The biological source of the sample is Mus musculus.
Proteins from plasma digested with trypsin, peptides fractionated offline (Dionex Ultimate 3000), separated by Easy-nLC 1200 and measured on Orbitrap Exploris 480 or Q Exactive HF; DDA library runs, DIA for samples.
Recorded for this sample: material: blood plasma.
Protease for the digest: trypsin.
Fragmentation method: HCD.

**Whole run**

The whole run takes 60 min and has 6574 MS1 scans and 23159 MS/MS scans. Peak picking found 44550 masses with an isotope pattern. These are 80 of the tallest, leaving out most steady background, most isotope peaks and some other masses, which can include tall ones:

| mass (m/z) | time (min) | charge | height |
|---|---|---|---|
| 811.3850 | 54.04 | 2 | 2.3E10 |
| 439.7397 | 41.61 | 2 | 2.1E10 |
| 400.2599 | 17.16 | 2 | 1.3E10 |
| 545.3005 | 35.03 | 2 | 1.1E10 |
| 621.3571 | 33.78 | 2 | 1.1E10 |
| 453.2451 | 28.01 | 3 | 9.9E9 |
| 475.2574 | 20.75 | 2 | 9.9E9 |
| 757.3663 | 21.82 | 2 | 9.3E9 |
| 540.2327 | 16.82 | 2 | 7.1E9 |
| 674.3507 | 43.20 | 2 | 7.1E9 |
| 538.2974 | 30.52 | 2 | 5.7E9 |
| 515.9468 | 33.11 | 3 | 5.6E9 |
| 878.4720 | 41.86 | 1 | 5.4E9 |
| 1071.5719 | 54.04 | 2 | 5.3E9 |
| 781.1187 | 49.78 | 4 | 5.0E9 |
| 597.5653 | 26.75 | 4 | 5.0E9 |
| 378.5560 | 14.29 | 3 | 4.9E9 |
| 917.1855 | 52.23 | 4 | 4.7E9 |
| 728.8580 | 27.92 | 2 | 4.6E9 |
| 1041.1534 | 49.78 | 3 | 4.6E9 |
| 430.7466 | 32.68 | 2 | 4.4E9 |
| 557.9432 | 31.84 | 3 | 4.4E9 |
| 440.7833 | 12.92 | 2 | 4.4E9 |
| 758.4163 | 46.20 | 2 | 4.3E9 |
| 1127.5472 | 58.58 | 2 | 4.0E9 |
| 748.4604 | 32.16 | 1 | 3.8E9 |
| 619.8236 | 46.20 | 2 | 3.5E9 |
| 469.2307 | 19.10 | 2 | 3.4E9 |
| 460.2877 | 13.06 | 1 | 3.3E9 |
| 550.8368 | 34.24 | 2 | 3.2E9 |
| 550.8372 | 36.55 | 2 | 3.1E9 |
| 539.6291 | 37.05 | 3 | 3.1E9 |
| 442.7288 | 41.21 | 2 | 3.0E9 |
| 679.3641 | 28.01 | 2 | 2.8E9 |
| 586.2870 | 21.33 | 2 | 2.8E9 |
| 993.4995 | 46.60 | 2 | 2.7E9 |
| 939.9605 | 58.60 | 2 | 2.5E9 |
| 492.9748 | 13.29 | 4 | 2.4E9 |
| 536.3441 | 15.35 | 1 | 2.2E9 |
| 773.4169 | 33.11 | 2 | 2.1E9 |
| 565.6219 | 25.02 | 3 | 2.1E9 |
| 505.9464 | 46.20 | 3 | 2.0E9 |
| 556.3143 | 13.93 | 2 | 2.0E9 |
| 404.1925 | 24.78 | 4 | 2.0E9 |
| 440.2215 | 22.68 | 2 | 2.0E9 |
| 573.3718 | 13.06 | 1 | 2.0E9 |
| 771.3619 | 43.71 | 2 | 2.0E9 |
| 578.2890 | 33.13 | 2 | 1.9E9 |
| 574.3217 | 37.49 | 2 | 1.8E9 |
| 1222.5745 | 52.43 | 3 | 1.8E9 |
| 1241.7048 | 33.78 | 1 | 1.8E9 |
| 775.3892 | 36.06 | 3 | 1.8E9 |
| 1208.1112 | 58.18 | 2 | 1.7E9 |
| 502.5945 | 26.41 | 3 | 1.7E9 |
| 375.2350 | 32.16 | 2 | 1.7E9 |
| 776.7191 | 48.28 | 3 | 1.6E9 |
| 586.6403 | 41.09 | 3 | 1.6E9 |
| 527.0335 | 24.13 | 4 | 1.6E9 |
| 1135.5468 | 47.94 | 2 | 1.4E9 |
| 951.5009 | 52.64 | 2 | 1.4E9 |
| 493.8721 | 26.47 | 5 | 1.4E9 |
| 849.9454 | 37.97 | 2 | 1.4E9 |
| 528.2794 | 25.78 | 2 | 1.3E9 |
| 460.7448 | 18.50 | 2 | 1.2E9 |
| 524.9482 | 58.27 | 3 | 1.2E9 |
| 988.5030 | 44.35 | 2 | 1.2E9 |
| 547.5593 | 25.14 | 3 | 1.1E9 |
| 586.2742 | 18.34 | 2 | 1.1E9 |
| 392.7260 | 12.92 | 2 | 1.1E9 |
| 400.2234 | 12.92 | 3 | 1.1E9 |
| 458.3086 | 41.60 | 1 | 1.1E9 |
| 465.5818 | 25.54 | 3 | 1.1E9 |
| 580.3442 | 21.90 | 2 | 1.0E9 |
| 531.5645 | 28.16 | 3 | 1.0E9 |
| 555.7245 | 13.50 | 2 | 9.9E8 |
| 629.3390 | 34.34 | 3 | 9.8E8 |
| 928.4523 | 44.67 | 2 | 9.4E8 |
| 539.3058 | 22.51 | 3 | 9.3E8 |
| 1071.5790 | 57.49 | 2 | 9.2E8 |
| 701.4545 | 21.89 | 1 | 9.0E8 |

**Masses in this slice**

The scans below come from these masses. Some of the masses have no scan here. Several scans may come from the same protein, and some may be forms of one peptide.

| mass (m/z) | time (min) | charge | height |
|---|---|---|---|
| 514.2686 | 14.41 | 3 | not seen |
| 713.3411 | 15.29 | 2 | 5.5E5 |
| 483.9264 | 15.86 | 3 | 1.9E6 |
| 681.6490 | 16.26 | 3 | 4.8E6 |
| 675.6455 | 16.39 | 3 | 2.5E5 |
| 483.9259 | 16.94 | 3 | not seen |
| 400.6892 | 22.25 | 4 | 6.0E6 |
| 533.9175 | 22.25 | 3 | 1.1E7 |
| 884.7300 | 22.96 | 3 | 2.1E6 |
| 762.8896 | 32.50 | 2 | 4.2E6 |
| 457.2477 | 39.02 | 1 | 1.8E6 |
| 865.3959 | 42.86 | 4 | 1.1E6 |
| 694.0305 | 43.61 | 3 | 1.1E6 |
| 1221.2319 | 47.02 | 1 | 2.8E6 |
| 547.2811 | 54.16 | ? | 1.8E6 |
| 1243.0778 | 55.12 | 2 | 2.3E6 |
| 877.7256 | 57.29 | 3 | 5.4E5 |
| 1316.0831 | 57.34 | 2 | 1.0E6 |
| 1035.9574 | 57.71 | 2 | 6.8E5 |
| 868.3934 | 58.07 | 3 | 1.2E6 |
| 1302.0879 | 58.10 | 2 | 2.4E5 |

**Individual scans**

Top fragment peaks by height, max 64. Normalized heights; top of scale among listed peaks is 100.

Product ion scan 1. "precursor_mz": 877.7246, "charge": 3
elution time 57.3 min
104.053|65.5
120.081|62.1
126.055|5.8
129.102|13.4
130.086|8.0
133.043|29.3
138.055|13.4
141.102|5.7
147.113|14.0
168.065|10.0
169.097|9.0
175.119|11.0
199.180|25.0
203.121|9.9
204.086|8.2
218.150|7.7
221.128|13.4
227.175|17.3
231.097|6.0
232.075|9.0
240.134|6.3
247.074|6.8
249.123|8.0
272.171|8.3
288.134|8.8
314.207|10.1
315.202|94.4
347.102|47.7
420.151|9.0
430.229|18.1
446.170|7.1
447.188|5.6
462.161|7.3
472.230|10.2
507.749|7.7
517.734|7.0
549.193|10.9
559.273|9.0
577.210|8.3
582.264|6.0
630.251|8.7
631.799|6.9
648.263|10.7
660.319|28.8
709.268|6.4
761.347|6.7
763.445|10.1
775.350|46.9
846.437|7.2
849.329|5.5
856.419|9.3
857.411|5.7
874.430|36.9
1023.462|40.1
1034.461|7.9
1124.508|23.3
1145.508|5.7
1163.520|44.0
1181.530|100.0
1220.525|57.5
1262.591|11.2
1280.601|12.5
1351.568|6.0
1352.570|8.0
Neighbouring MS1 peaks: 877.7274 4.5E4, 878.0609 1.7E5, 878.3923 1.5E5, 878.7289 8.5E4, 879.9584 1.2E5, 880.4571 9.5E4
Fragment matches: 147.113 is y1, 218.150 is y2, 315.202 is y3, 430.229 is y4, 559.273 is y5, 660.319 is y6, 1023.462 is y9, 1124.508 is y10, 1181.530 is y11, 1280.601 is y12, 227.175 is b2, 314.207 is b3, 874.430 is b7, 1034.461 is b8, 1220.525 is b10, 1351.568 is b11, 129.102 is y1-H2O, 130.086 is y1-NH3, 1163.520 is y11-H2O, 582.264 is y11-H2O 2+, 1262.591 is y12-H2O, 631.799 is y12-H2O 2+, 856.419 is b7-H2O, 857.411 is b7-NH3, 199.180 is a2, 846.437 is a7, 141.102 is internal PA-CO, 169.097 is internal PA, 221.128 is internal TF-CO, 231.097 is internal TE, 232.075 is internal C(cam)A, 247.074 is internal DM, 249.123 is internal TF, 347.102 is internal C(cam)AD, 420.151 is internal SNW(diox), 446.170 is internal VC(cam)AD, 447.188 is internal W(diox)EV, 462.161 is internal NW(diox)E, 549.193 is internal SNW(diox)E, 104.053 is Imm-M, 120.081 is Imm-F, 133.043 is Imm-C(cam), 1352.570 is b11 isotope
Proposed peptide: LLSNW(diox)EVC(cam)ADMVGTFTDTEDPAK - good
From: Retinol-binding protein 4 (Rbp4, Q00724)

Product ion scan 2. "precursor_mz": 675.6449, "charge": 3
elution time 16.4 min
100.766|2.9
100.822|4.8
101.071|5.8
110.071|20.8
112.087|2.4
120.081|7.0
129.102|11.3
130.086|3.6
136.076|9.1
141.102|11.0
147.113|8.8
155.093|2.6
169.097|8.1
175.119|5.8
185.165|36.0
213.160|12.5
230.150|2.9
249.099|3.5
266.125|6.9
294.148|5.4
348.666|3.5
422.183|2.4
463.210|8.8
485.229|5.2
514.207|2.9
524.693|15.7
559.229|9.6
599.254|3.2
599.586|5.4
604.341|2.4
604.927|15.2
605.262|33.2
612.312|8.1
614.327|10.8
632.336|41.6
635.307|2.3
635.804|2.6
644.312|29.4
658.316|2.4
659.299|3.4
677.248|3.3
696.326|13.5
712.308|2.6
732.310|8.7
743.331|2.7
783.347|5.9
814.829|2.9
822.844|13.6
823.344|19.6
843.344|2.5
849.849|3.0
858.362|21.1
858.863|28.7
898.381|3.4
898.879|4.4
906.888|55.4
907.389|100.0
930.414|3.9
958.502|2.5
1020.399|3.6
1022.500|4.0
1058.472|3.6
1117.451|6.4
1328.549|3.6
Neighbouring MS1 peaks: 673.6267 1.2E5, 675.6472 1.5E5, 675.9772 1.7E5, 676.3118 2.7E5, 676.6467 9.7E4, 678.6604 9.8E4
Fragment matches: 175.119 is y1, 422.183 is y3, 732.310 is y7, 1020.399 is y9, 1117.451 is y10, 559.229 is y10 2+, 1328.549 is y12, 822.844 is y14 2+, 858.362 is y15 2+, 906.888 is y16 2+, 604.927 is y16 3+, 213.160 is b2, 843.344 is y8-NH3, 849.849 is y15-NH3 2+, 898.381 is y16-NH3 2+, 185.165 is a2, 485.229 is internal PAC(cam)R, 696.326 is internal PAC(cam)RPN, 101.071 is Imm-Q, 112.087 is Imm-R-NH3, 823.344 is y14 2+ isotope, 858.863 is y15 2+ isotope, 898.879 is y16-NH3 2+ isotope, 907.389 is y16 2+ isotope
Proposed peptide: VLPAC(cam)RPNPC(cam)QN(-nh3)GGVC(cam)SR - fair / VLPAC(cam)RPNPC(cam)Q(-nh3)NGGVC(cam)SR - speculative
From: Factor VII-activating protease (Habp2, Q8K0D2), if the peptide is right

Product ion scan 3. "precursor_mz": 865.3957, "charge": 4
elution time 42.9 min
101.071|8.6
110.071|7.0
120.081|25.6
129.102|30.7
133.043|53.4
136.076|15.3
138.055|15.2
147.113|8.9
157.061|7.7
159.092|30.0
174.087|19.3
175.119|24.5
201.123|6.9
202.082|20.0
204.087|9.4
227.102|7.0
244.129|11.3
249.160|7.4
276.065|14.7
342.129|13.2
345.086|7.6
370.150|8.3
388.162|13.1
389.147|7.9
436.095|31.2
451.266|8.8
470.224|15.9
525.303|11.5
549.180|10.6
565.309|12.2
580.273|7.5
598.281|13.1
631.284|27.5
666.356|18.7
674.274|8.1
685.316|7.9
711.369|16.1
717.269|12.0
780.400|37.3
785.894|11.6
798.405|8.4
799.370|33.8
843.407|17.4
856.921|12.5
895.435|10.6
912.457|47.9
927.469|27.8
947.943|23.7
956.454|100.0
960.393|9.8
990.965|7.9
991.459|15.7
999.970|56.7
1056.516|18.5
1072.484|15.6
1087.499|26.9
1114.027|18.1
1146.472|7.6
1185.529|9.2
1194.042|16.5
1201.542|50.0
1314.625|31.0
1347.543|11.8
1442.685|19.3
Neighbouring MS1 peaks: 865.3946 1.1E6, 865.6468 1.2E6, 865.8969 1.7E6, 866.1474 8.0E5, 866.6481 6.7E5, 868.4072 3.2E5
Fragment matches: 175.119 is y1, 451.266 is y3, 565.309 is y4, 666.356 is y5, 780.400 is y6, 927.469 is y7, 1087.499 is y8, 1201.542 is y9, 1314.625 is y10, 1442.685 is y11, 785.894 is y12 2+, 843.407 is y13 2+, 956.454 is y15 2+, 999.970 is y16 2+, 1056.516 is y17 2+, 1114.027 is y18 2+, 1194.042 is y19 2+, 202.082 is b2, 388.162 is b3, 631.284 is b5, 799.370 is b7, 912.457 is b8, 1072.484 is b9, 1347.543 is b11, 674.274 is b11 2+, 947.943 is y15-NH3 2+, 990.965 is y16-H2O 2+, 991.459 is y16-NH3 2+, 1185.529 is y19-NH3 2+, 370.150 is b3-H2O, 895.435 is b8-NH3, 174.087 is a2, 201.123 is internal LS, 227.102 is internal PE, 244.129 is internal KD, 276.065 is internal C(cam)D, 342.129 is internal PED, 389.147 is internal C(cam)DL, 436.095 is internal C(cam)C(cam)D, 470.224 is internal PEDK, 549.180 is internal LC(cam)C(cam)D, 598.281 is internal PEDKQ, 711.369 is internal PEDKQI, 717.269 is internal PALC(cam)C(cam)D, 101.071 is Imm-Q, 120.081 is Imm-F, 133.043 is Imm-C(cam), 136.076 is Imm-Y, 159.092 is Imm-W
Proposed peptide: NSWKDPALC(cam)C(cam)DLSPEDKQINC(cam)FNTNYLR - firm
From: Extracellular matrix protein 1 (Ecm1, Q61508)

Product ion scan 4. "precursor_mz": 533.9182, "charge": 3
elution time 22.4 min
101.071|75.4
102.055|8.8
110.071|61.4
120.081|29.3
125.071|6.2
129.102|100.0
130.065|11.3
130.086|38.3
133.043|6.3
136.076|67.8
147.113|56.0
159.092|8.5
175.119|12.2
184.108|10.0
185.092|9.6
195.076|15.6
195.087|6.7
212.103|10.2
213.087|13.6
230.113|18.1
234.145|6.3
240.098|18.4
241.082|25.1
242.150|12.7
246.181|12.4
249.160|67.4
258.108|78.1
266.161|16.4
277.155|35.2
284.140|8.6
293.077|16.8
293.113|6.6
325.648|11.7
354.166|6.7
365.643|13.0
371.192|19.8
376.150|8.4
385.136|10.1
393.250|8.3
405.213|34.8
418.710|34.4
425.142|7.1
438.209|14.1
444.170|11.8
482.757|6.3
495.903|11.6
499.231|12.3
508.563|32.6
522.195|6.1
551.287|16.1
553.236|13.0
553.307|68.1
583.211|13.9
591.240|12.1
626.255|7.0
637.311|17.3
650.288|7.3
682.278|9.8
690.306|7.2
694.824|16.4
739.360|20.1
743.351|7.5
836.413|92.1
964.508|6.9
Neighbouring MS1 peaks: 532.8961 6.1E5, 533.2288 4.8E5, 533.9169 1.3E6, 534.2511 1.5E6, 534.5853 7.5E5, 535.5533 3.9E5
Fragment matches: 147.113 is y1, 246.181 is y2, 393.250 is y3, 739.360 is y5, 836.413 is y6, 418.710 is y6 2+, 964.508 is y7, 482.757 is y7 2+, 551.287 is y8 2+, 637.311 is y10 2+, 694.824 is y11 2+, 743.351 is y12 2+, 495.903 is y12 3+, 212.103 is b2, 129.102 is y1-H2O, 130.086 is y1-NH3, 195.076 is b2-NH3, 184.108 is a2, 385.136 is internal PDGD, 425.142 is internal DGDH, 438.209 is internal GDHK, 444.170 is internal PWC(cam), 522.195 is internal PDGDH, 591.240 is internal PWC(cam)F, 650.288 is internal PDGDHK, 690.306 is internal PWC(cam)FV, 110.071 is Imm-H, 120.081 is Imm-F, 133.043 is Imm-C(cam), 159.092 is Imm-W
Proposed peptide: NPDGDHKPWC(cam)FVK - firm
From: Factor VII-activating protease (Habp2, Q8K0D2)

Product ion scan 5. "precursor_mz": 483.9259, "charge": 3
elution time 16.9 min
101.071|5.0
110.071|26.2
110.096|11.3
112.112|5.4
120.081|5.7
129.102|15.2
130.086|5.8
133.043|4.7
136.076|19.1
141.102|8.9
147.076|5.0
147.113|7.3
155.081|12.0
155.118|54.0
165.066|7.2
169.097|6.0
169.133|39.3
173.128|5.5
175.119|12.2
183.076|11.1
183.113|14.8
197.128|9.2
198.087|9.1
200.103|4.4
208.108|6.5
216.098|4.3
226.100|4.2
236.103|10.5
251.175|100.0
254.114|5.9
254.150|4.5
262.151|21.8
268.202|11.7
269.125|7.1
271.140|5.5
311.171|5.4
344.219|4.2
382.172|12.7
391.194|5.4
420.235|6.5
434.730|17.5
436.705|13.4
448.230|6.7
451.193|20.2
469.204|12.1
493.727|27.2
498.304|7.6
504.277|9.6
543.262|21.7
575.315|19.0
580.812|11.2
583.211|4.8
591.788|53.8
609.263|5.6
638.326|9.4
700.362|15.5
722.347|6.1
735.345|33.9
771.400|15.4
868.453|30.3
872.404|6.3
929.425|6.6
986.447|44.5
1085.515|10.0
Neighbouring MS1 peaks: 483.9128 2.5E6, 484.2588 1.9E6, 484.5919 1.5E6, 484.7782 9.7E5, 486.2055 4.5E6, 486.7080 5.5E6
Fragment matches: 175.119 is y1, 262.151 is y2, 391.194 is y3, 504.277 is y4, 575.315 is y5, 735.345 is y6, 872.404 is y7, 436.705 is y7 2+, 929.425 is y8, 986.447 is y9, 493.727 is y9 2+, 1085.515 is y10, 543.262 is y10 2+, 591.788 is y11 2+, 268.202 is b2, 638.326 is b12 2+, 251.175 is b2-NH3, 112.112 is a1, 169.133 is internal PV-CO, 197.128 is internal PV, 254.150 is internal PVG, 311.171 is internal PVGG, 448.230 is internal PVGGH, 110.071 is Imm-H, 133.043 is Imm-C(cam)
Proposed peptide: (+26)-LKPVGGHC(cam)ALESR - fair
From: Factor VII-activating protease (Habp2, Q8K0D2), if the peptide is right

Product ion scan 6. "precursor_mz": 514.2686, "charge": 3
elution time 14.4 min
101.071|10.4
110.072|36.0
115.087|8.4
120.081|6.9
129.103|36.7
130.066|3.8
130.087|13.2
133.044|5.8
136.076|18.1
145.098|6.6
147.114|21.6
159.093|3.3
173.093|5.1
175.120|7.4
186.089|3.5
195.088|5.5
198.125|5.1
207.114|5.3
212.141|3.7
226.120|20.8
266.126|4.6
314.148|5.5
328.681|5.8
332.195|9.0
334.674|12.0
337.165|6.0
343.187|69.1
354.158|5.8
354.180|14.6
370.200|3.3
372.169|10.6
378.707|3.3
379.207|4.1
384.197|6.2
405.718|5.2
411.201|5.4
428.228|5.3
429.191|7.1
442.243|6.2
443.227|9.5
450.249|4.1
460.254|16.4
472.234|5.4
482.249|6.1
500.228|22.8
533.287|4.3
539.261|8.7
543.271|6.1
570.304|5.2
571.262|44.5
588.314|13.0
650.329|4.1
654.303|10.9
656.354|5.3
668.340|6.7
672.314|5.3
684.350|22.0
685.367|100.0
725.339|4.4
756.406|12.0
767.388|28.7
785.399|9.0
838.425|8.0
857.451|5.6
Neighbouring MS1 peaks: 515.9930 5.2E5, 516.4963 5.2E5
Fragment matches: 147.114 is y1, 332.195 is y3, 460.254 is y4, 588.314 is y5, 685.367 is y6, 343.187 is y6 2+, 756.406 is y7, 378.707 is y7 2+, 857.451 is y8, 372.169 is b3, 429.191 is b4, 500.228 is b5, 571.262 is b6, 684.350 is b7, 785.399 is b8, 129.103 is y1-H2O, 130.087 is y1-NH3, 442.243 is y4-H2O, 443.227 is y4-NH3, 668.340 is y6-NH3, 334.674 is y6-NH3 2+, 354.158 is b3-H2O, 767.388 is b8-H2O, 384.197 is b8-H2O 2+, 838.425 is b9-H2O, 207.114 is a2, 472.234 is a5, 543.271 is a6, 656.354 is a7, 145.098 is internal TA-CO, 173.093 is internal TA, 186.089 is internal QG, 195.088 is internal HG, 198.125 is internal PQ-CO, 226.120 is internal PQ, 266.126 is internal HGA, 314.148 is internal QQG, 337.165 is internal HGAA, 354.180 is internal PQQ, 411.201 is internal PQQG, 539.261 is internal PQQGQ, 101.071 is Imm-Q, 110.072 is Imm-H, 120.081 is Imm-F
Proposed peptide: SFHGAALTAPQQGQK - firm
From: GDH/6PGL endoplasmic bifunctional protein (H6pd, Q8CFX1)

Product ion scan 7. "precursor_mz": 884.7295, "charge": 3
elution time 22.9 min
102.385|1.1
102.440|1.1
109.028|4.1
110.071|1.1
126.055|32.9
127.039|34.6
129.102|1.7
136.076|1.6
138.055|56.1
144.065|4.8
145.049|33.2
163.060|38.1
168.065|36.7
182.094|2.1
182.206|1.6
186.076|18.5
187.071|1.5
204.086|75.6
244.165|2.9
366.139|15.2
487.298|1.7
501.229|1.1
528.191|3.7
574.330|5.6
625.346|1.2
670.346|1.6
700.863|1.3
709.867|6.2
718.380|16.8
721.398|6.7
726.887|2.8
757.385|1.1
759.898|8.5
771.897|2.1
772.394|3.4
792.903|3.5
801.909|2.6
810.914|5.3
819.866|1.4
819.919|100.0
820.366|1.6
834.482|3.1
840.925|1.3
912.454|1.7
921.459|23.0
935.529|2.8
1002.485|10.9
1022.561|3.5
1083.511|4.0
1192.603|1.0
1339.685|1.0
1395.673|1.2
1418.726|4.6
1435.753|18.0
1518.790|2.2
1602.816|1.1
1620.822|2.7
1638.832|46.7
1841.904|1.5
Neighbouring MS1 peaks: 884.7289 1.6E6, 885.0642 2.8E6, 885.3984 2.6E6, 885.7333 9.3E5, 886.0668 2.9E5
Fragment matches: 244.165 is y2, 487.298 is y4, 574.330 is y5, 721.398 is y6, 834.482 is y7, 935.529 is y8, 1022.561 is y9, 625.346 is y11 2+, 187.071 is b2, 501.229 is b5, 1192.603 is b11, 129.102 is y1-H2O, 138.055 is HexNAc fragment, 144.065 is HexNAc fragment, 168.065 is HexNAc-2H2O, 186.076 is HexNAc-H2O, 204.086 is HexNAc, 366.139 is HexHexNAc, 528.191 is Hex2HexNAc, 718.380 is Y0 2+, 819.919 is Y1 2+, 921.459 is Y2 2+, 1002.485 is Y3 2+, 1083.511 is Y4 2+, 1435.753 is Y0, 1638.832 is Y1, 1841.904 is Y2
Proposed peptide: GELN(HexNAc2Hex5)STLFSSRPK - good
From: Prenylcysteine oxidase 1 (Pcyox1, Q9CQF9)

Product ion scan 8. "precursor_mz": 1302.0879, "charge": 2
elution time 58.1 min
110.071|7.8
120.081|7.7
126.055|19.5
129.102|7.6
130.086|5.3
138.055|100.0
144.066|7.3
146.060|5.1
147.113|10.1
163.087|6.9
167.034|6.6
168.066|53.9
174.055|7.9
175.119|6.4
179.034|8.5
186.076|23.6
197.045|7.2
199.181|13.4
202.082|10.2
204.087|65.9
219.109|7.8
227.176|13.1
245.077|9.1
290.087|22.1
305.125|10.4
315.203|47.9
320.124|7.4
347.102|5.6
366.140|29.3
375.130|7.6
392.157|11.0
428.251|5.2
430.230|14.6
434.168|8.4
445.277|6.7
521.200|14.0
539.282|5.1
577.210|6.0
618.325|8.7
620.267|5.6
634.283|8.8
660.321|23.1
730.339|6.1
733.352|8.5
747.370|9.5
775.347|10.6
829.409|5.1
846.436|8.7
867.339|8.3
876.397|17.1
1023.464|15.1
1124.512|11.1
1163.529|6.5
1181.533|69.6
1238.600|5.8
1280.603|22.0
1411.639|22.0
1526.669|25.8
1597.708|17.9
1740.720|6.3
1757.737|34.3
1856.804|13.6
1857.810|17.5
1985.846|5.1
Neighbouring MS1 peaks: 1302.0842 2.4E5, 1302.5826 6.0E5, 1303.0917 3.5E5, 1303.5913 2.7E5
Against scan 1, the neutral mass is about 27.99 Da lighter. Shared peaks include that scan's y1, y3, y4, y6, y9, y10, y11 and y12. Moved by the same mass: scan 1's b7 to 846.436.
Fragment matches: 147.113 is y1, 315.203 is y3, 430.230 is y4, 660.321 is y6, 775.347 is y7, 876.397 is y8, 1023.464 is y9, 1124.512 is y10, 1181.533 is y11, 1280.603 is y12, 1411.639 is y13, 1526.669 is y14, 1597.708 is y15, 1757.737 is y16, 1856.804 is y17, 1985.846 is y18, 227.176 is b2, 428.251 is b4, 618.325 is b5, 747.370 is b6, 846.436 is b7, 129.102 is y1-H2O, 130.086 is y1-NH3, 1163.529 is y11-H2O, 1740.720 is y16-NH3, 730.339 is b6-NH3, 829.409 is b7-NH3, 199.181 is a2, 202.082 is internal SN, 245.077 is internal ED, 305.125 is internal NW(kyn), 320.124 is internal W(kyn)E, 347.102 is internal C(cam)AD, 392.157 is internal SNW(kyn), 434.168 is internal NW(kyn)E, 521.200 is internal SNW(kyn)E, 120.081 is Imm-F, 1857.810 is y17 isotope
Proposed peptide: LLSNW(kyn)EVC(cam)ADMVGTFTDTEDPAK - good
From: Retinol-binding protein 4 (Rbp4, Q00724)

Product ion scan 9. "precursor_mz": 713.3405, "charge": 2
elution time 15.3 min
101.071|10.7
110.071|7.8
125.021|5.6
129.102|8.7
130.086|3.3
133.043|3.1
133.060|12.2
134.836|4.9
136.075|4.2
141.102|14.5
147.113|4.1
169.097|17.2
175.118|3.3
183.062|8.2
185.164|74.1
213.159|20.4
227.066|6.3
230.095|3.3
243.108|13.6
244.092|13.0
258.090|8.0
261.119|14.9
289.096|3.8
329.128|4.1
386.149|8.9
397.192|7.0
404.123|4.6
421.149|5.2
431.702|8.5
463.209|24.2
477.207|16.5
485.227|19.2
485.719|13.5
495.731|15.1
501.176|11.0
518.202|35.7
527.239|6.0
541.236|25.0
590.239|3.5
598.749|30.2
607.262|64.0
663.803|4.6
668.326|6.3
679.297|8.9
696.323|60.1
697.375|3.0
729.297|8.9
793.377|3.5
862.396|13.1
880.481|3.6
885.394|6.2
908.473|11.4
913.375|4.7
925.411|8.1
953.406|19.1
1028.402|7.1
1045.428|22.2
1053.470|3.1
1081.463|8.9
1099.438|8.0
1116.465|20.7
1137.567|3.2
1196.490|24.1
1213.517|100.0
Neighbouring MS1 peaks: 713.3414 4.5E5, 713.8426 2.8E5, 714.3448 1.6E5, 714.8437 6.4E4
Fragment matches: 133.060 is y1, 261.119 is y2, 421.149 is y3, 518.202 is y4, 729.297 is y6, 885.394 is y7, 1045.428 is y8, 1116.465 is y9, 1213.517 is y10, 607.262 is y10 2+, 663.803 is y11 2+, 213.159 is b2, 697.375 is b6, 908.473 is b8, 243.108 is y2-H2O, 244.092 is y2-NH3, 404.123 is y3-NH3, 501.176 is y4-NH3, 1028.402 is y8-NH3, 1099.438 is y9-NH3, 1196.490 is y10-NH3, 598.749 is y10-NH3 2+, 185.164 is a2, 880.481 is a8, 141.102 is internal PA-CO, 169.097 is internal PA, 230.095 is internal PC(cam)-CO, 258.090 is internal PC(cam), 289.096 is internal C(cam)Q, 329.128 is internal PAC(cam), 386.149 is internal PC(cam)Q, 485.227 is internal PAC(cam)R, 696.323 is internal PAC(cam)RPN, 101.071 is Imm-Q, 133.043 is Imm-C(cam)
Proposed peptide: VLPAC(cam)RPNPC(cam)QN - firm
From: Factor VII-activating protease (Habp2, Q8K0D2)

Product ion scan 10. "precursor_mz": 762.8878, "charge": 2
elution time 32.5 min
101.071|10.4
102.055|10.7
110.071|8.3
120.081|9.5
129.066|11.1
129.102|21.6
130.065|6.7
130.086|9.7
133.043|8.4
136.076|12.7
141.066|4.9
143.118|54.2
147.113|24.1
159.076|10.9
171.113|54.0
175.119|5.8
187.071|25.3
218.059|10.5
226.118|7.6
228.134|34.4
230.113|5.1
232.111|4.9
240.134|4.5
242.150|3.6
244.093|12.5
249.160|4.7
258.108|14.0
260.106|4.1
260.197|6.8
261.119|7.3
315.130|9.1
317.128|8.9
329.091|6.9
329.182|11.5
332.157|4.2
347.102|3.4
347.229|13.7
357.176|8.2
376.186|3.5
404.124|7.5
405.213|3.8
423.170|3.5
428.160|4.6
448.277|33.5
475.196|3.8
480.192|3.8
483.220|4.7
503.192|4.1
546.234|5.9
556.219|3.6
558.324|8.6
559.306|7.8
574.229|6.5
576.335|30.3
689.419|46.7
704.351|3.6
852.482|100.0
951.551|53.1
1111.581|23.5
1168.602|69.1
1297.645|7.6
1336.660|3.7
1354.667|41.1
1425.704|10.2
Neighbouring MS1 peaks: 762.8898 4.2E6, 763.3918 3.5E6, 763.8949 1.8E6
Fragment matches: 147.113 is y1, 260.197 is y2, 347.229 is y3, 448.277 is y4, 576.335 is y5, 689.419 is y6, 852.482 is y7, 951.551 is y8, 1111.581 is y9, 1168.602 is y10, 1297.645 is y11, 1354.667 is y12, 1425.704 is y13, 171.113 is b2, 228.134 is b3, 357.176 is b4, 574.229 is b6, 129.102 is y1-H2O, 130.086 is y1-NH3, 558.324 is y5-H2O, 559.306 is y5-NH3, 1336.660 is y12-H2O, 704.351 is y13-H2O 2+, 556.219 is b6-H2O, 143.118 is a2, 329.182 is a4, 546.234 is a6, 129.066 is internal AG, 159.076 is internal GE-CO, 187.071 is internal GE, 218.059 is internal GC(cam), 230.113 is internal QT, 232.111 is internal C(cam)V-CO, 242.150 is internal LQ, 244.093 is internal GEG, 258.108 is internal AGE, 260.106 is internal C(cam)V, 315.130 is internal AGEG, 317.128 is internal GC(cam)V, 329.091 is internal EGC(cam)-H2O, 347.102 is internal EGC(cam), 404.124 is internal GEGC(cam), 405.213 is internal YLQ, 423.170 is internal C(cam)VY, 480.192 is internal GC(cam)VY, 101.071 is Imm-Q, 102.055 is Imm-E, 133.043 is Imm-C(cam), 136.076 is Imm-Y
Proposed peptide: VAGEGC(cam)VYLQTSLK - firm
From: Alpha-2-macroglobulin-P (A2m, Q6GQT1)

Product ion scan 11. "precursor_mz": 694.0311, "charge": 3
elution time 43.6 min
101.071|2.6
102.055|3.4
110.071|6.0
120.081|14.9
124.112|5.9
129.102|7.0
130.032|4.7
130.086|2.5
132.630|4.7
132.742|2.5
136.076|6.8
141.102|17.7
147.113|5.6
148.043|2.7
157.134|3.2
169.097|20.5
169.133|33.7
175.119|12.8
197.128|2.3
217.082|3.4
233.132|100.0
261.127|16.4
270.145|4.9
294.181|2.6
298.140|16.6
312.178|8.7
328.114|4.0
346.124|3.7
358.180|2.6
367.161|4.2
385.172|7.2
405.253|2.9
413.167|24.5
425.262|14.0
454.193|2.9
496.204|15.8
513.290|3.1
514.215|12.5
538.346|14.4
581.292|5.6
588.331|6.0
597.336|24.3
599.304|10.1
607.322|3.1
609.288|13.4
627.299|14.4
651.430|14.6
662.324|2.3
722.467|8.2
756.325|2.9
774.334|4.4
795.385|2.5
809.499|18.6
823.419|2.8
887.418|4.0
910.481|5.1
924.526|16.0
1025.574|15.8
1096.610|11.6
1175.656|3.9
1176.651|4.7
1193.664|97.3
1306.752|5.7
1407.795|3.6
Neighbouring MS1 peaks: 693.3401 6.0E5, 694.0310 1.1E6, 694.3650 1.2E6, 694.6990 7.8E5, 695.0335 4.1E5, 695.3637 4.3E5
Fragment matches: 175.119 is y1, 312.178 is y2, 425.262 is y3, 538.346 is y4, 651.430 is y5, 722.467 is y6, 809.499 is y7, 405.253 is y7 2+, 924.526 is y8, 1025.574 is y9, 513.290 is y9 2+, 1096.610 is y10, 1193.664 is y11, 597.336 is y11 2+, 1306.752 is y12, 1407.795 is y13, 910.481 is y17 2+, 607.322 is y17 3+, 261.127 is b2, 358.180 is b3, 774.334 is b7, 887.418 is b8, 1175.656 is y11-H2O, 588.331 is y11-H2O 2+, 197.128 is b2-CH4SO, 294.181 is b3-CH4SO, 609.288 is b6-CH4SO, 756.325 is b7-H2O, 823.419 is b8-CH4SO, 233.132 is a2, 141.102 is internal PA-CO, 169.097 is internal PA, 217.082 is internal DT, 270.145 is internal PAT, 298.140 is internal PAE, 328.114 is internal EDT-H2O, 346.124 is internal EDT, 385.172 is internal PATD, 413.167 is internal PAED, 514.215 is internal PAEDT, 627.299 is internal PAEDTL, 102.055 is Imm-E, 110.071 is Imm-H, 1176.651 is y11-H2O isotope
Proposed peptide: M(ox)LPAEDTLPATDSALILHR - firm
From: Alpha-mannosidase 2x (Man2a2, Q8BRK9)

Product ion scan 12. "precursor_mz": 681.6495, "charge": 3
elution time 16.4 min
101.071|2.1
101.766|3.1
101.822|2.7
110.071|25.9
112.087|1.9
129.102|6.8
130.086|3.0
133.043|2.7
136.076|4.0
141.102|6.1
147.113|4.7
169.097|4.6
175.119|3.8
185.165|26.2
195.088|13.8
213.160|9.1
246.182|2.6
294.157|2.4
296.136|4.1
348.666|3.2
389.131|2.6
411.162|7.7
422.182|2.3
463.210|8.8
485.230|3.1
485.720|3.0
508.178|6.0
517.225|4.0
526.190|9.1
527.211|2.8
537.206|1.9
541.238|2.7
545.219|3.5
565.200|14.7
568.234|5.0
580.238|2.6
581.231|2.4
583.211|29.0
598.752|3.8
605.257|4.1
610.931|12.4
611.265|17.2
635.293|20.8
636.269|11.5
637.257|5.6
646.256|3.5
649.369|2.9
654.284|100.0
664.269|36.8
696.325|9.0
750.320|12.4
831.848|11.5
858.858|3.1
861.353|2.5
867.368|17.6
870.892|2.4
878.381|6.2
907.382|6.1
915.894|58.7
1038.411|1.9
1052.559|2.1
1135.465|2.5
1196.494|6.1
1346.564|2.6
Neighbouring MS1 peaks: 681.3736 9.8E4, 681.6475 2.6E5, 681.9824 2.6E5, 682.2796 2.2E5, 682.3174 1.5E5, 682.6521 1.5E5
Against scan 9, the neutral mass is about 617.26 Da heavier. Shared peaks include that scan's b2. Moved by the same mass: scan 9's y1 to 750.320 (y7 here), y2 to 878.381 (y8 here), y3 to 1038.411 (y9 here), y4 to 1135.465 (y10 here), y6 to 1346.564 (y12 here).
Fragment matches: 175.119 is y1, 422.182 is y3, 635.293 is y6, 750.320 is y7, 878.381 is y8, 1038.411 is y9, 1135.465 is y10, 568.234 is y10 2+, 1346.564 is y12, 831.848 is y14 2+, 867.368 is y15 2+, 915.894 is y16 2+, 610.931 is y16 3+, 213.160 is b2, 861.353 is y8-NH3, 858.858 is y15-NH3 2+, 907.382 is y16-NH3 2+, 185.165 is a2, 485.230 is internal PAC(cam)R, 696.325 is internal PAC(cam)RPN, 101.071 is Imm-Q, 112.087 is Imm-R-NH3, 133.043 is Imm-C(cam), 611.265 is y16 3+ isotope
Proposed peptide: VLPAC(cam)RPNPC(cam)QN(deam)GGVC(cam)SR - firm
From: Factor VII-activating protease (Habp2, Q8K0D2)

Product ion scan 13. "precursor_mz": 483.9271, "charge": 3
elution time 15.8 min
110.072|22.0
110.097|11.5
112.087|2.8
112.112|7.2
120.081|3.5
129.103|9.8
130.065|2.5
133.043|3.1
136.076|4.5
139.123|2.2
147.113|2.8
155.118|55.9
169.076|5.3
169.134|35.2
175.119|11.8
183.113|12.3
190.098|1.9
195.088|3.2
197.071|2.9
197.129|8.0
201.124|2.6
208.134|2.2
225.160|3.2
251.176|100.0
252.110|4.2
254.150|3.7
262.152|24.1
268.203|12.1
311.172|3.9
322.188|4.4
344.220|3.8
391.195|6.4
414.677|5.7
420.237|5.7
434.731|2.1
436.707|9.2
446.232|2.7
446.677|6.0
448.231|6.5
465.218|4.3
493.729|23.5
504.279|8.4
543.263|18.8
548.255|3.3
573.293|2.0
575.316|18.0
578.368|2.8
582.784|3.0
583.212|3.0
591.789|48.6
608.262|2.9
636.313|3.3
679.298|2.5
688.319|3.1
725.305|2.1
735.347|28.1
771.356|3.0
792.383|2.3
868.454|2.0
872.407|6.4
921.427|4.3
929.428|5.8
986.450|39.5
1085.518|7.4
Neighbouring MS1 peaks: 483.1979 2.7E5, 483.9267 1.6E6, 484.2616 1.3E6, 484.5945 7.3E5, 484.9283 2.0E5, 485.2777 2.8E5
Fragment matches: 175.119 is y1, 262.152 is y2, 391.195 is y3, 504.279 is y4, 575.316 is y5, 735.347 is y6, 872.407 is y7, 436.707 is y7 2+, 929.428 is y8, 465.218 is y8 2+, 986.450 is y9, 493.729 is y9 2+, 1085.518 is y10, 543.263 is y10 2+, 591.789 is y11 2+, 268.203 is b2, 578.368 is b6, 582.784 is y11-H2O 2+, 251.176 is b2-NH3, 112.112 is a1, 169.134 is internal PV-CO, 195.088 is internal GH, 197.129 is internal PV, 252.110 is internal GGH, 254.150 is internal PVG, 311.172 is internal PVGG, 448.231 is internal PVGGH, 608.262 is internal PVGGHC(cam), 110.072 is Imm-H, 112.087 is Imm-R-NH3, 133.043 is Imm-C(cam)
Proposed peptide: (+26)-LKPVGGHC(cam)ALESR - tentative
From: Factor VII-activating protease (Habp2, Q8K0D2), if the peptide is right

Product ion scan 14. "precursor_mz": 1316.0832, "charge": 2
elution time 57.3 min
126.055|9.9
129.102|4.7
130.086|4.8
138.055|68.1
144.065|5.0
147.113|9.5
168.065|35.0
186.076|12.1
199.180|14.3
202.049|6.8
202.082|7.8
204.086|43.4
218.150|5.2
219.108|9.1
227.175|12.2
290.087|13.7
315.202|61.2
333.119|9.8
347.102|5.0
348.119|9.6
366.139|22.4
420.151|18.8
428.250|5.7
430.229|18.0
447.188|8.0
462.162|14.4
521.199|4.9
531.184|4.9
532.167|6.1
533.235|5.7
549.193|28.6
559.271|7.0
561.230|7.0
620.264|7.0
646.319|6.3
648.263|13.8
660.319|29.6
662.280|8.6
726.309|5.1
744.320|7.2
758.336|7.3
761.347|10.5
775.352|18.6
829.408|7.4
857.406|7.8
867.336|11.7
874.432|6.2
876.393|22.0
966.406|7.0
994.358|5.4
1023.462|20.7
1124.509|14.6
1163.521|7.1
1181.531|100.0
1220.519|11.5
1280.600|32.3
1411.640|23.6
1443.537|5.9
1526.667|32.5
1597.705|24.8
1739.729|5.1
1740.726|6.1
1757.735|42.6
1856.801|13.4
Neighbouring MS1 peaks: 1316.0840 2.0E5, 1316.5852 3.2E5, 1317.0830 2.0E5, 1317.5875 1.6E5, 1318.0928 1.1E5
The same neutral mass as scan 1, in a different charge state and at about the same time. Recurring here: that scan's y3, y4, y5, y6, y9, y10, y11 and y12.
Fragment matches: 147.113 is y1, 218.150 is y2, 315.202 is y3, 430.229 is y4, 559.271 is y5, 660.319 is y6, 876.393 is y8, 1023.462 is y9, 1124.509 is y10, 1181.531 is y11, 1280.600 is y12, 1411.640 is y13, 1526.667 is y14, 1597.705 is y15, 1757.735 is y16, 227.175 is b2, 428.250 is b4, 646.319 is b5, 874.432 is b7, 1220.519 is b10, 1856.801 is b16, 129.102 is y1-H2O, 130.086 is y1-NH3, 1163.521 is y11-H2O, 1739.729 is y16-H2O, 758.336 is b6-NH3, 857.406 is b7-NH3, 199.180 is a2, 202.082 is internal SN, 333.119 is internal NW(diox), 347.102 is internal C(cam)AD, 348.119 is internal W(diox)E, 420.151 is internal SNW(diox), 447.188 is internal W(diox)EV, 462.162 is internal NW(diox)E, 533.235 is internal LSNW(diox), 549.193 is internal SNW(diox)E, 561.230 is internal NW(diox)EV, 1740.726 is y16-H2O isotope
Proposed peptide: LLSNW(diox)EVC(cam)ADMVGTFTDTEDPAK - good
From: Retinol-binding protein 4 (Rbp4, Q00724)

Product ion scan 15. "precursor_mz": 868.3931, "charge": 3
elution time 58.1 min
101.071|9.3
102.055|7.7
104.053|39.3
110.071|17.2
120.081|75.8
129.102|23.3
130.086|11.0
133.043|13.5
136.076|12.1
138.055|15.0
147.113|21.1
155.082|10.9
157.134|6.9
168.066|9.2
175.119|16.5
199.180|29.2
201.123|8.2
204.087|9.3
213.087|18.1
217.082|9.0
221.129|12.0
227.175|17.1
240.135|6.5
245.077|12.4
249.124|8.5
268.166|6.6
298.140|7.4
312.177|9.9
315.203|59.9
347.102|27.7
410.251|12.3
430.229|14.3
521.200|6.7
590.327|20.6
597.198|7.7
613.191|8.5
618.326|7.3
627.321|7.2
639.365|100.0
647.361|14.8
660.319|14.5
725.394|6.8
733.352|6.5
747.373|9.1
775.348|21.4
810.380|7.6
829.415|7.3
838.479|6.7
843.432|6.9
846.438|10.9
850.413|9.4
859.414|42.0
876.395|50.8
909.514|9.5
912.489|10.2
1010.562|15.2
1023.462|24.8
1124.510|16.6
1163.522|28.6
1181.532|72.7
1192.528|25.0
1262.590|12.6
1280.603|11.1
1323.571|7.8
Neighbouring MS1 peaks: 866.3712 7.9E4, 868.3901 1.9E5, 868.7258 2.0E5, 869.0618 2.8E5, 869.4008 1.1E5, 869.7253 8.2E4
The same neutral mass as scan 8, in a different charge state and at about the same time. The peaks in common include that scan's y4, y6, y7, y8, y9, y10, y11 and y12.
Fragment matches: 147.113 is y1, 315.203 is y3, 430.229 is y4, 660.319 is y6, 775.348 is y7, 876.395 is y8, 1023.462 is y9, 1124.510 is y10, 1181.532 is y11, 1280.603 is y12, 227.175 is b2, 618.326 is b5, 747.373 is b6, 846.438 is b7, 1192.528 is b10, 1323.571 is b11, 129.102 is y1-H2O, 130.086 is y1-NH3, 201.123 is y2-NH3, 1163.522 is y11-H2O, 1262.590 is y12-H2O, 829.415 is b7-NH3, 199.180 is a2, 590.327 is a5, 213.087 is internal DP, 217.082 is internal TD, 221.129 is internal TF-CO, 245.077 is internal ED, 249.124 is internal TF, 347.102 is internal C(cam)AD, 521.200 is internal SNW(kyn)E, 102.055 is Imm-E, 104.053 is Imm-M, 120.081 is Imm-F, 133.043 is Imm-C(cam)
Proposed peptide: LLSNW(kyn)EVC(cam)ADMVGTFTDTEDPAK - good
From: Retinol-binding protein 4 (Rbp4, Q00724)

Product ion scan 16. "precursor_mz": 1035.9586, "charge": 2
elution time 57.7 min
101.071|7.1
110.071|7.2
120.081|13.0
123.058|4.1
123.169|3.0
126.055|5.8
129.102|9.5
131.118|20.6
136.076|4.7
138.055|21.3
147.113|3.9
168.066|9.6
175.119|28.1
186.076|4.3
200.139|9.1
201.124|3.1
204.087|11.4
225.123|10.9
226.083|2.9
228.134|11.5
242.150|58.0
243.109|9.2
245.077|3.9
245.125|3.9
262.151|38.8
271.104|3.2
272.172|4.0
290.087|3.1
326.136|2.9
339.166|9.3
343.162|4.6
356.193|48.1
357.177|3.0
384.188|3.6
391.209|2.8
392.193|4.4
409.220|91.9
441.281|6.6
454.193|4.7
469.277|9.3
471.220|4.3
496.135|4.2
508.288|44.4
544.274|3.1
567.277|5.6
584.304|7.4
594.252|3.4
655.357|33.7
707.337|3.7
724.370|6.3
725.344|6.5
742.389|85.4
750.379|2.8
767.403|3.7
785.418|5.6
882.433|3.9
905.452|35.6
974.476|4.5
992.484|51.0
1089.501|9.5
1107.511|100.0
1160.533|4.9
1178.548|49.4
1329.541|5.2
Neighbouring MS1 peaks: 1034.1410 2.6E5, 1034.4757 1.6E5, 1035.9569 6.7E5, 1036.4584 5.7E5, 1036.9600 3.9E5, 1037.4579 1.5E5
Fragment matches: 175.119 is y1, 262.151 is y2, 409.220 is y3, 508.288 is y4, 655.357 is y5, 742.389 is y6, 905.452 is y7, 992.484 is y8, 1107.511 is y9, 1178.548 is y10, 242.150 is b2, 356.193 is b3, 469.277 is b4, 584.304 is b5, 245.125 is y2-NH3, 391.209 is y3-H2O, 392.193 is y3-NH3, 974.476 is y8-H2O, 1089.501 is y9-H2O, 1160.533 is y10-H2O, 225.123 is b2-NH3, 339.166 is b3-NH3, 567.277 is b5-NH3, 724.370 is b7-H2O, 725.344 is b7-NH3, 441.281 is a4, 200.139 is internal NL-CO, 228.134 is internal NL, 243.109 is internal QN, 343.162 is internal NLD, 471.220 is internal QNLD, 101.071 is Imm-Q, 120.081 is Imm-F, 136.076 is Imm-Y
Proposed peptide: LQNLDGTC(triox)ADSYSFVFSR - good
From: Retinol-binding protein 4 (Rbp4, Q00724)

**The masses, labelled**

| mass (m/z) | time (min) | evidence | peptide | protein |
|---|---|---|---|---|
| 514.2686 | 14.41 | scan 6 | SFHGAALTAPQQGQK | H6pd |
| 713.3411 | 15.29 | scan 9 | VLPAC(cam)RPNPC(cam)QN | Habp2 |
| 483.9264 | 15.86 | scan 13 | (+26)-LKPVGGHC(cam)ALESR (uncertain) | Habp2, if the peptide is right |
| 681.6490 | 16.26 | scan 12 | VLPAC(cam)RPNPC(cam)QN(deam)GGVC(cam)SR | Habp2 |
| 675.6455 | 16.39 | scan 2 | VLPAC(cam)RPNPC(cam)QN(-nh3)GGVC(cam)SR (uncertain) | Habp2, if the peptide is right |
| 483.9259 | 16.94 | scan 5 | (+26)-LKPVGGHC(cam)ALESR (uncertain) | Habp2, if the peptide is right |
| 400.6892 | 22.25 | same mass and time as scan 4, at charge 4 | NPDGDHKPWC(cam)FVK | Habp2 |
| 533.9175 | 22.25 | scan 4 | NPDGDHKPWC(cam)FVK | Habp2 |
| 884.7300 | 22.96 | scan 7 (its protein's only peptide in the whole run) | GELN(HexNAc2Hex5)STLFSSRPK | Pcyox1 (rests on one peptide) |
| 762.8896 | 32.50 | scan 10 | VAGEGC(cam)VYLQTSLK | A2m |
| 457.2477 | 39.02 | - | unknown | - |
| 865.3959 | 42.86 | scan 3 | NSWKDPALC(cam)C(cam)DLSPEDKQINC(cam)FNTNYLR | Ecm1 |
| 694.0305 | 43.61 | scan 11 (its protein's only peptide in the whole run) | M(ox)LPAEDTLPATDSALILHR | Man2a2 (rests on one peptide) |
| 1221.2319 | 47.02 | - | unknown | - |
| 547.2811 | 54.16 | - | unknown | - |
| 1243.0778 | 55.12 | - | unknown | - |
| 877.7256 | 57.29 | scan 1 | LLSNW(diox)EVC(cam)ADMVGTFTDTEDPAK | Rbp4 |
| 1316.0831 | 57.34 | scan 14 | LLSNW(diox)EVC(cam)ADMVGTFTDTEDPAK | Rbp4 |
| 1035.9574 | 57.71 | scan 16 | LQNLDGTC(triox)ADSYSFVFSR | Rbp4 |
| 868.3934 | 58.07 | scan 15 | LLSNW(kyn)EVC(cam)ADMVGTFTDTEDPAK | Rbp4 |
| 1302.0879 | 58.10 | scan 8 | LLSNW(kyn)EVC(cam)ADMVGTFTDTEDPAK | Rbp4 |

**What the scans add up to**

- Scans 1, 8, 14, 15 and 16: 2 peptides of Retinol-binding protein 4 (Rbp4, Q00724). These scans cover residues 81-103 and 140-157 of its 201 residues.
- Scans 4, 9 and 12: 3 peptides of Factor VII-activating protease (Habp2, Q8K0D2). These scans cover residues 148-165 and 246-258 of its 558 residues. Scans 2, 5 and 13 may belong here too.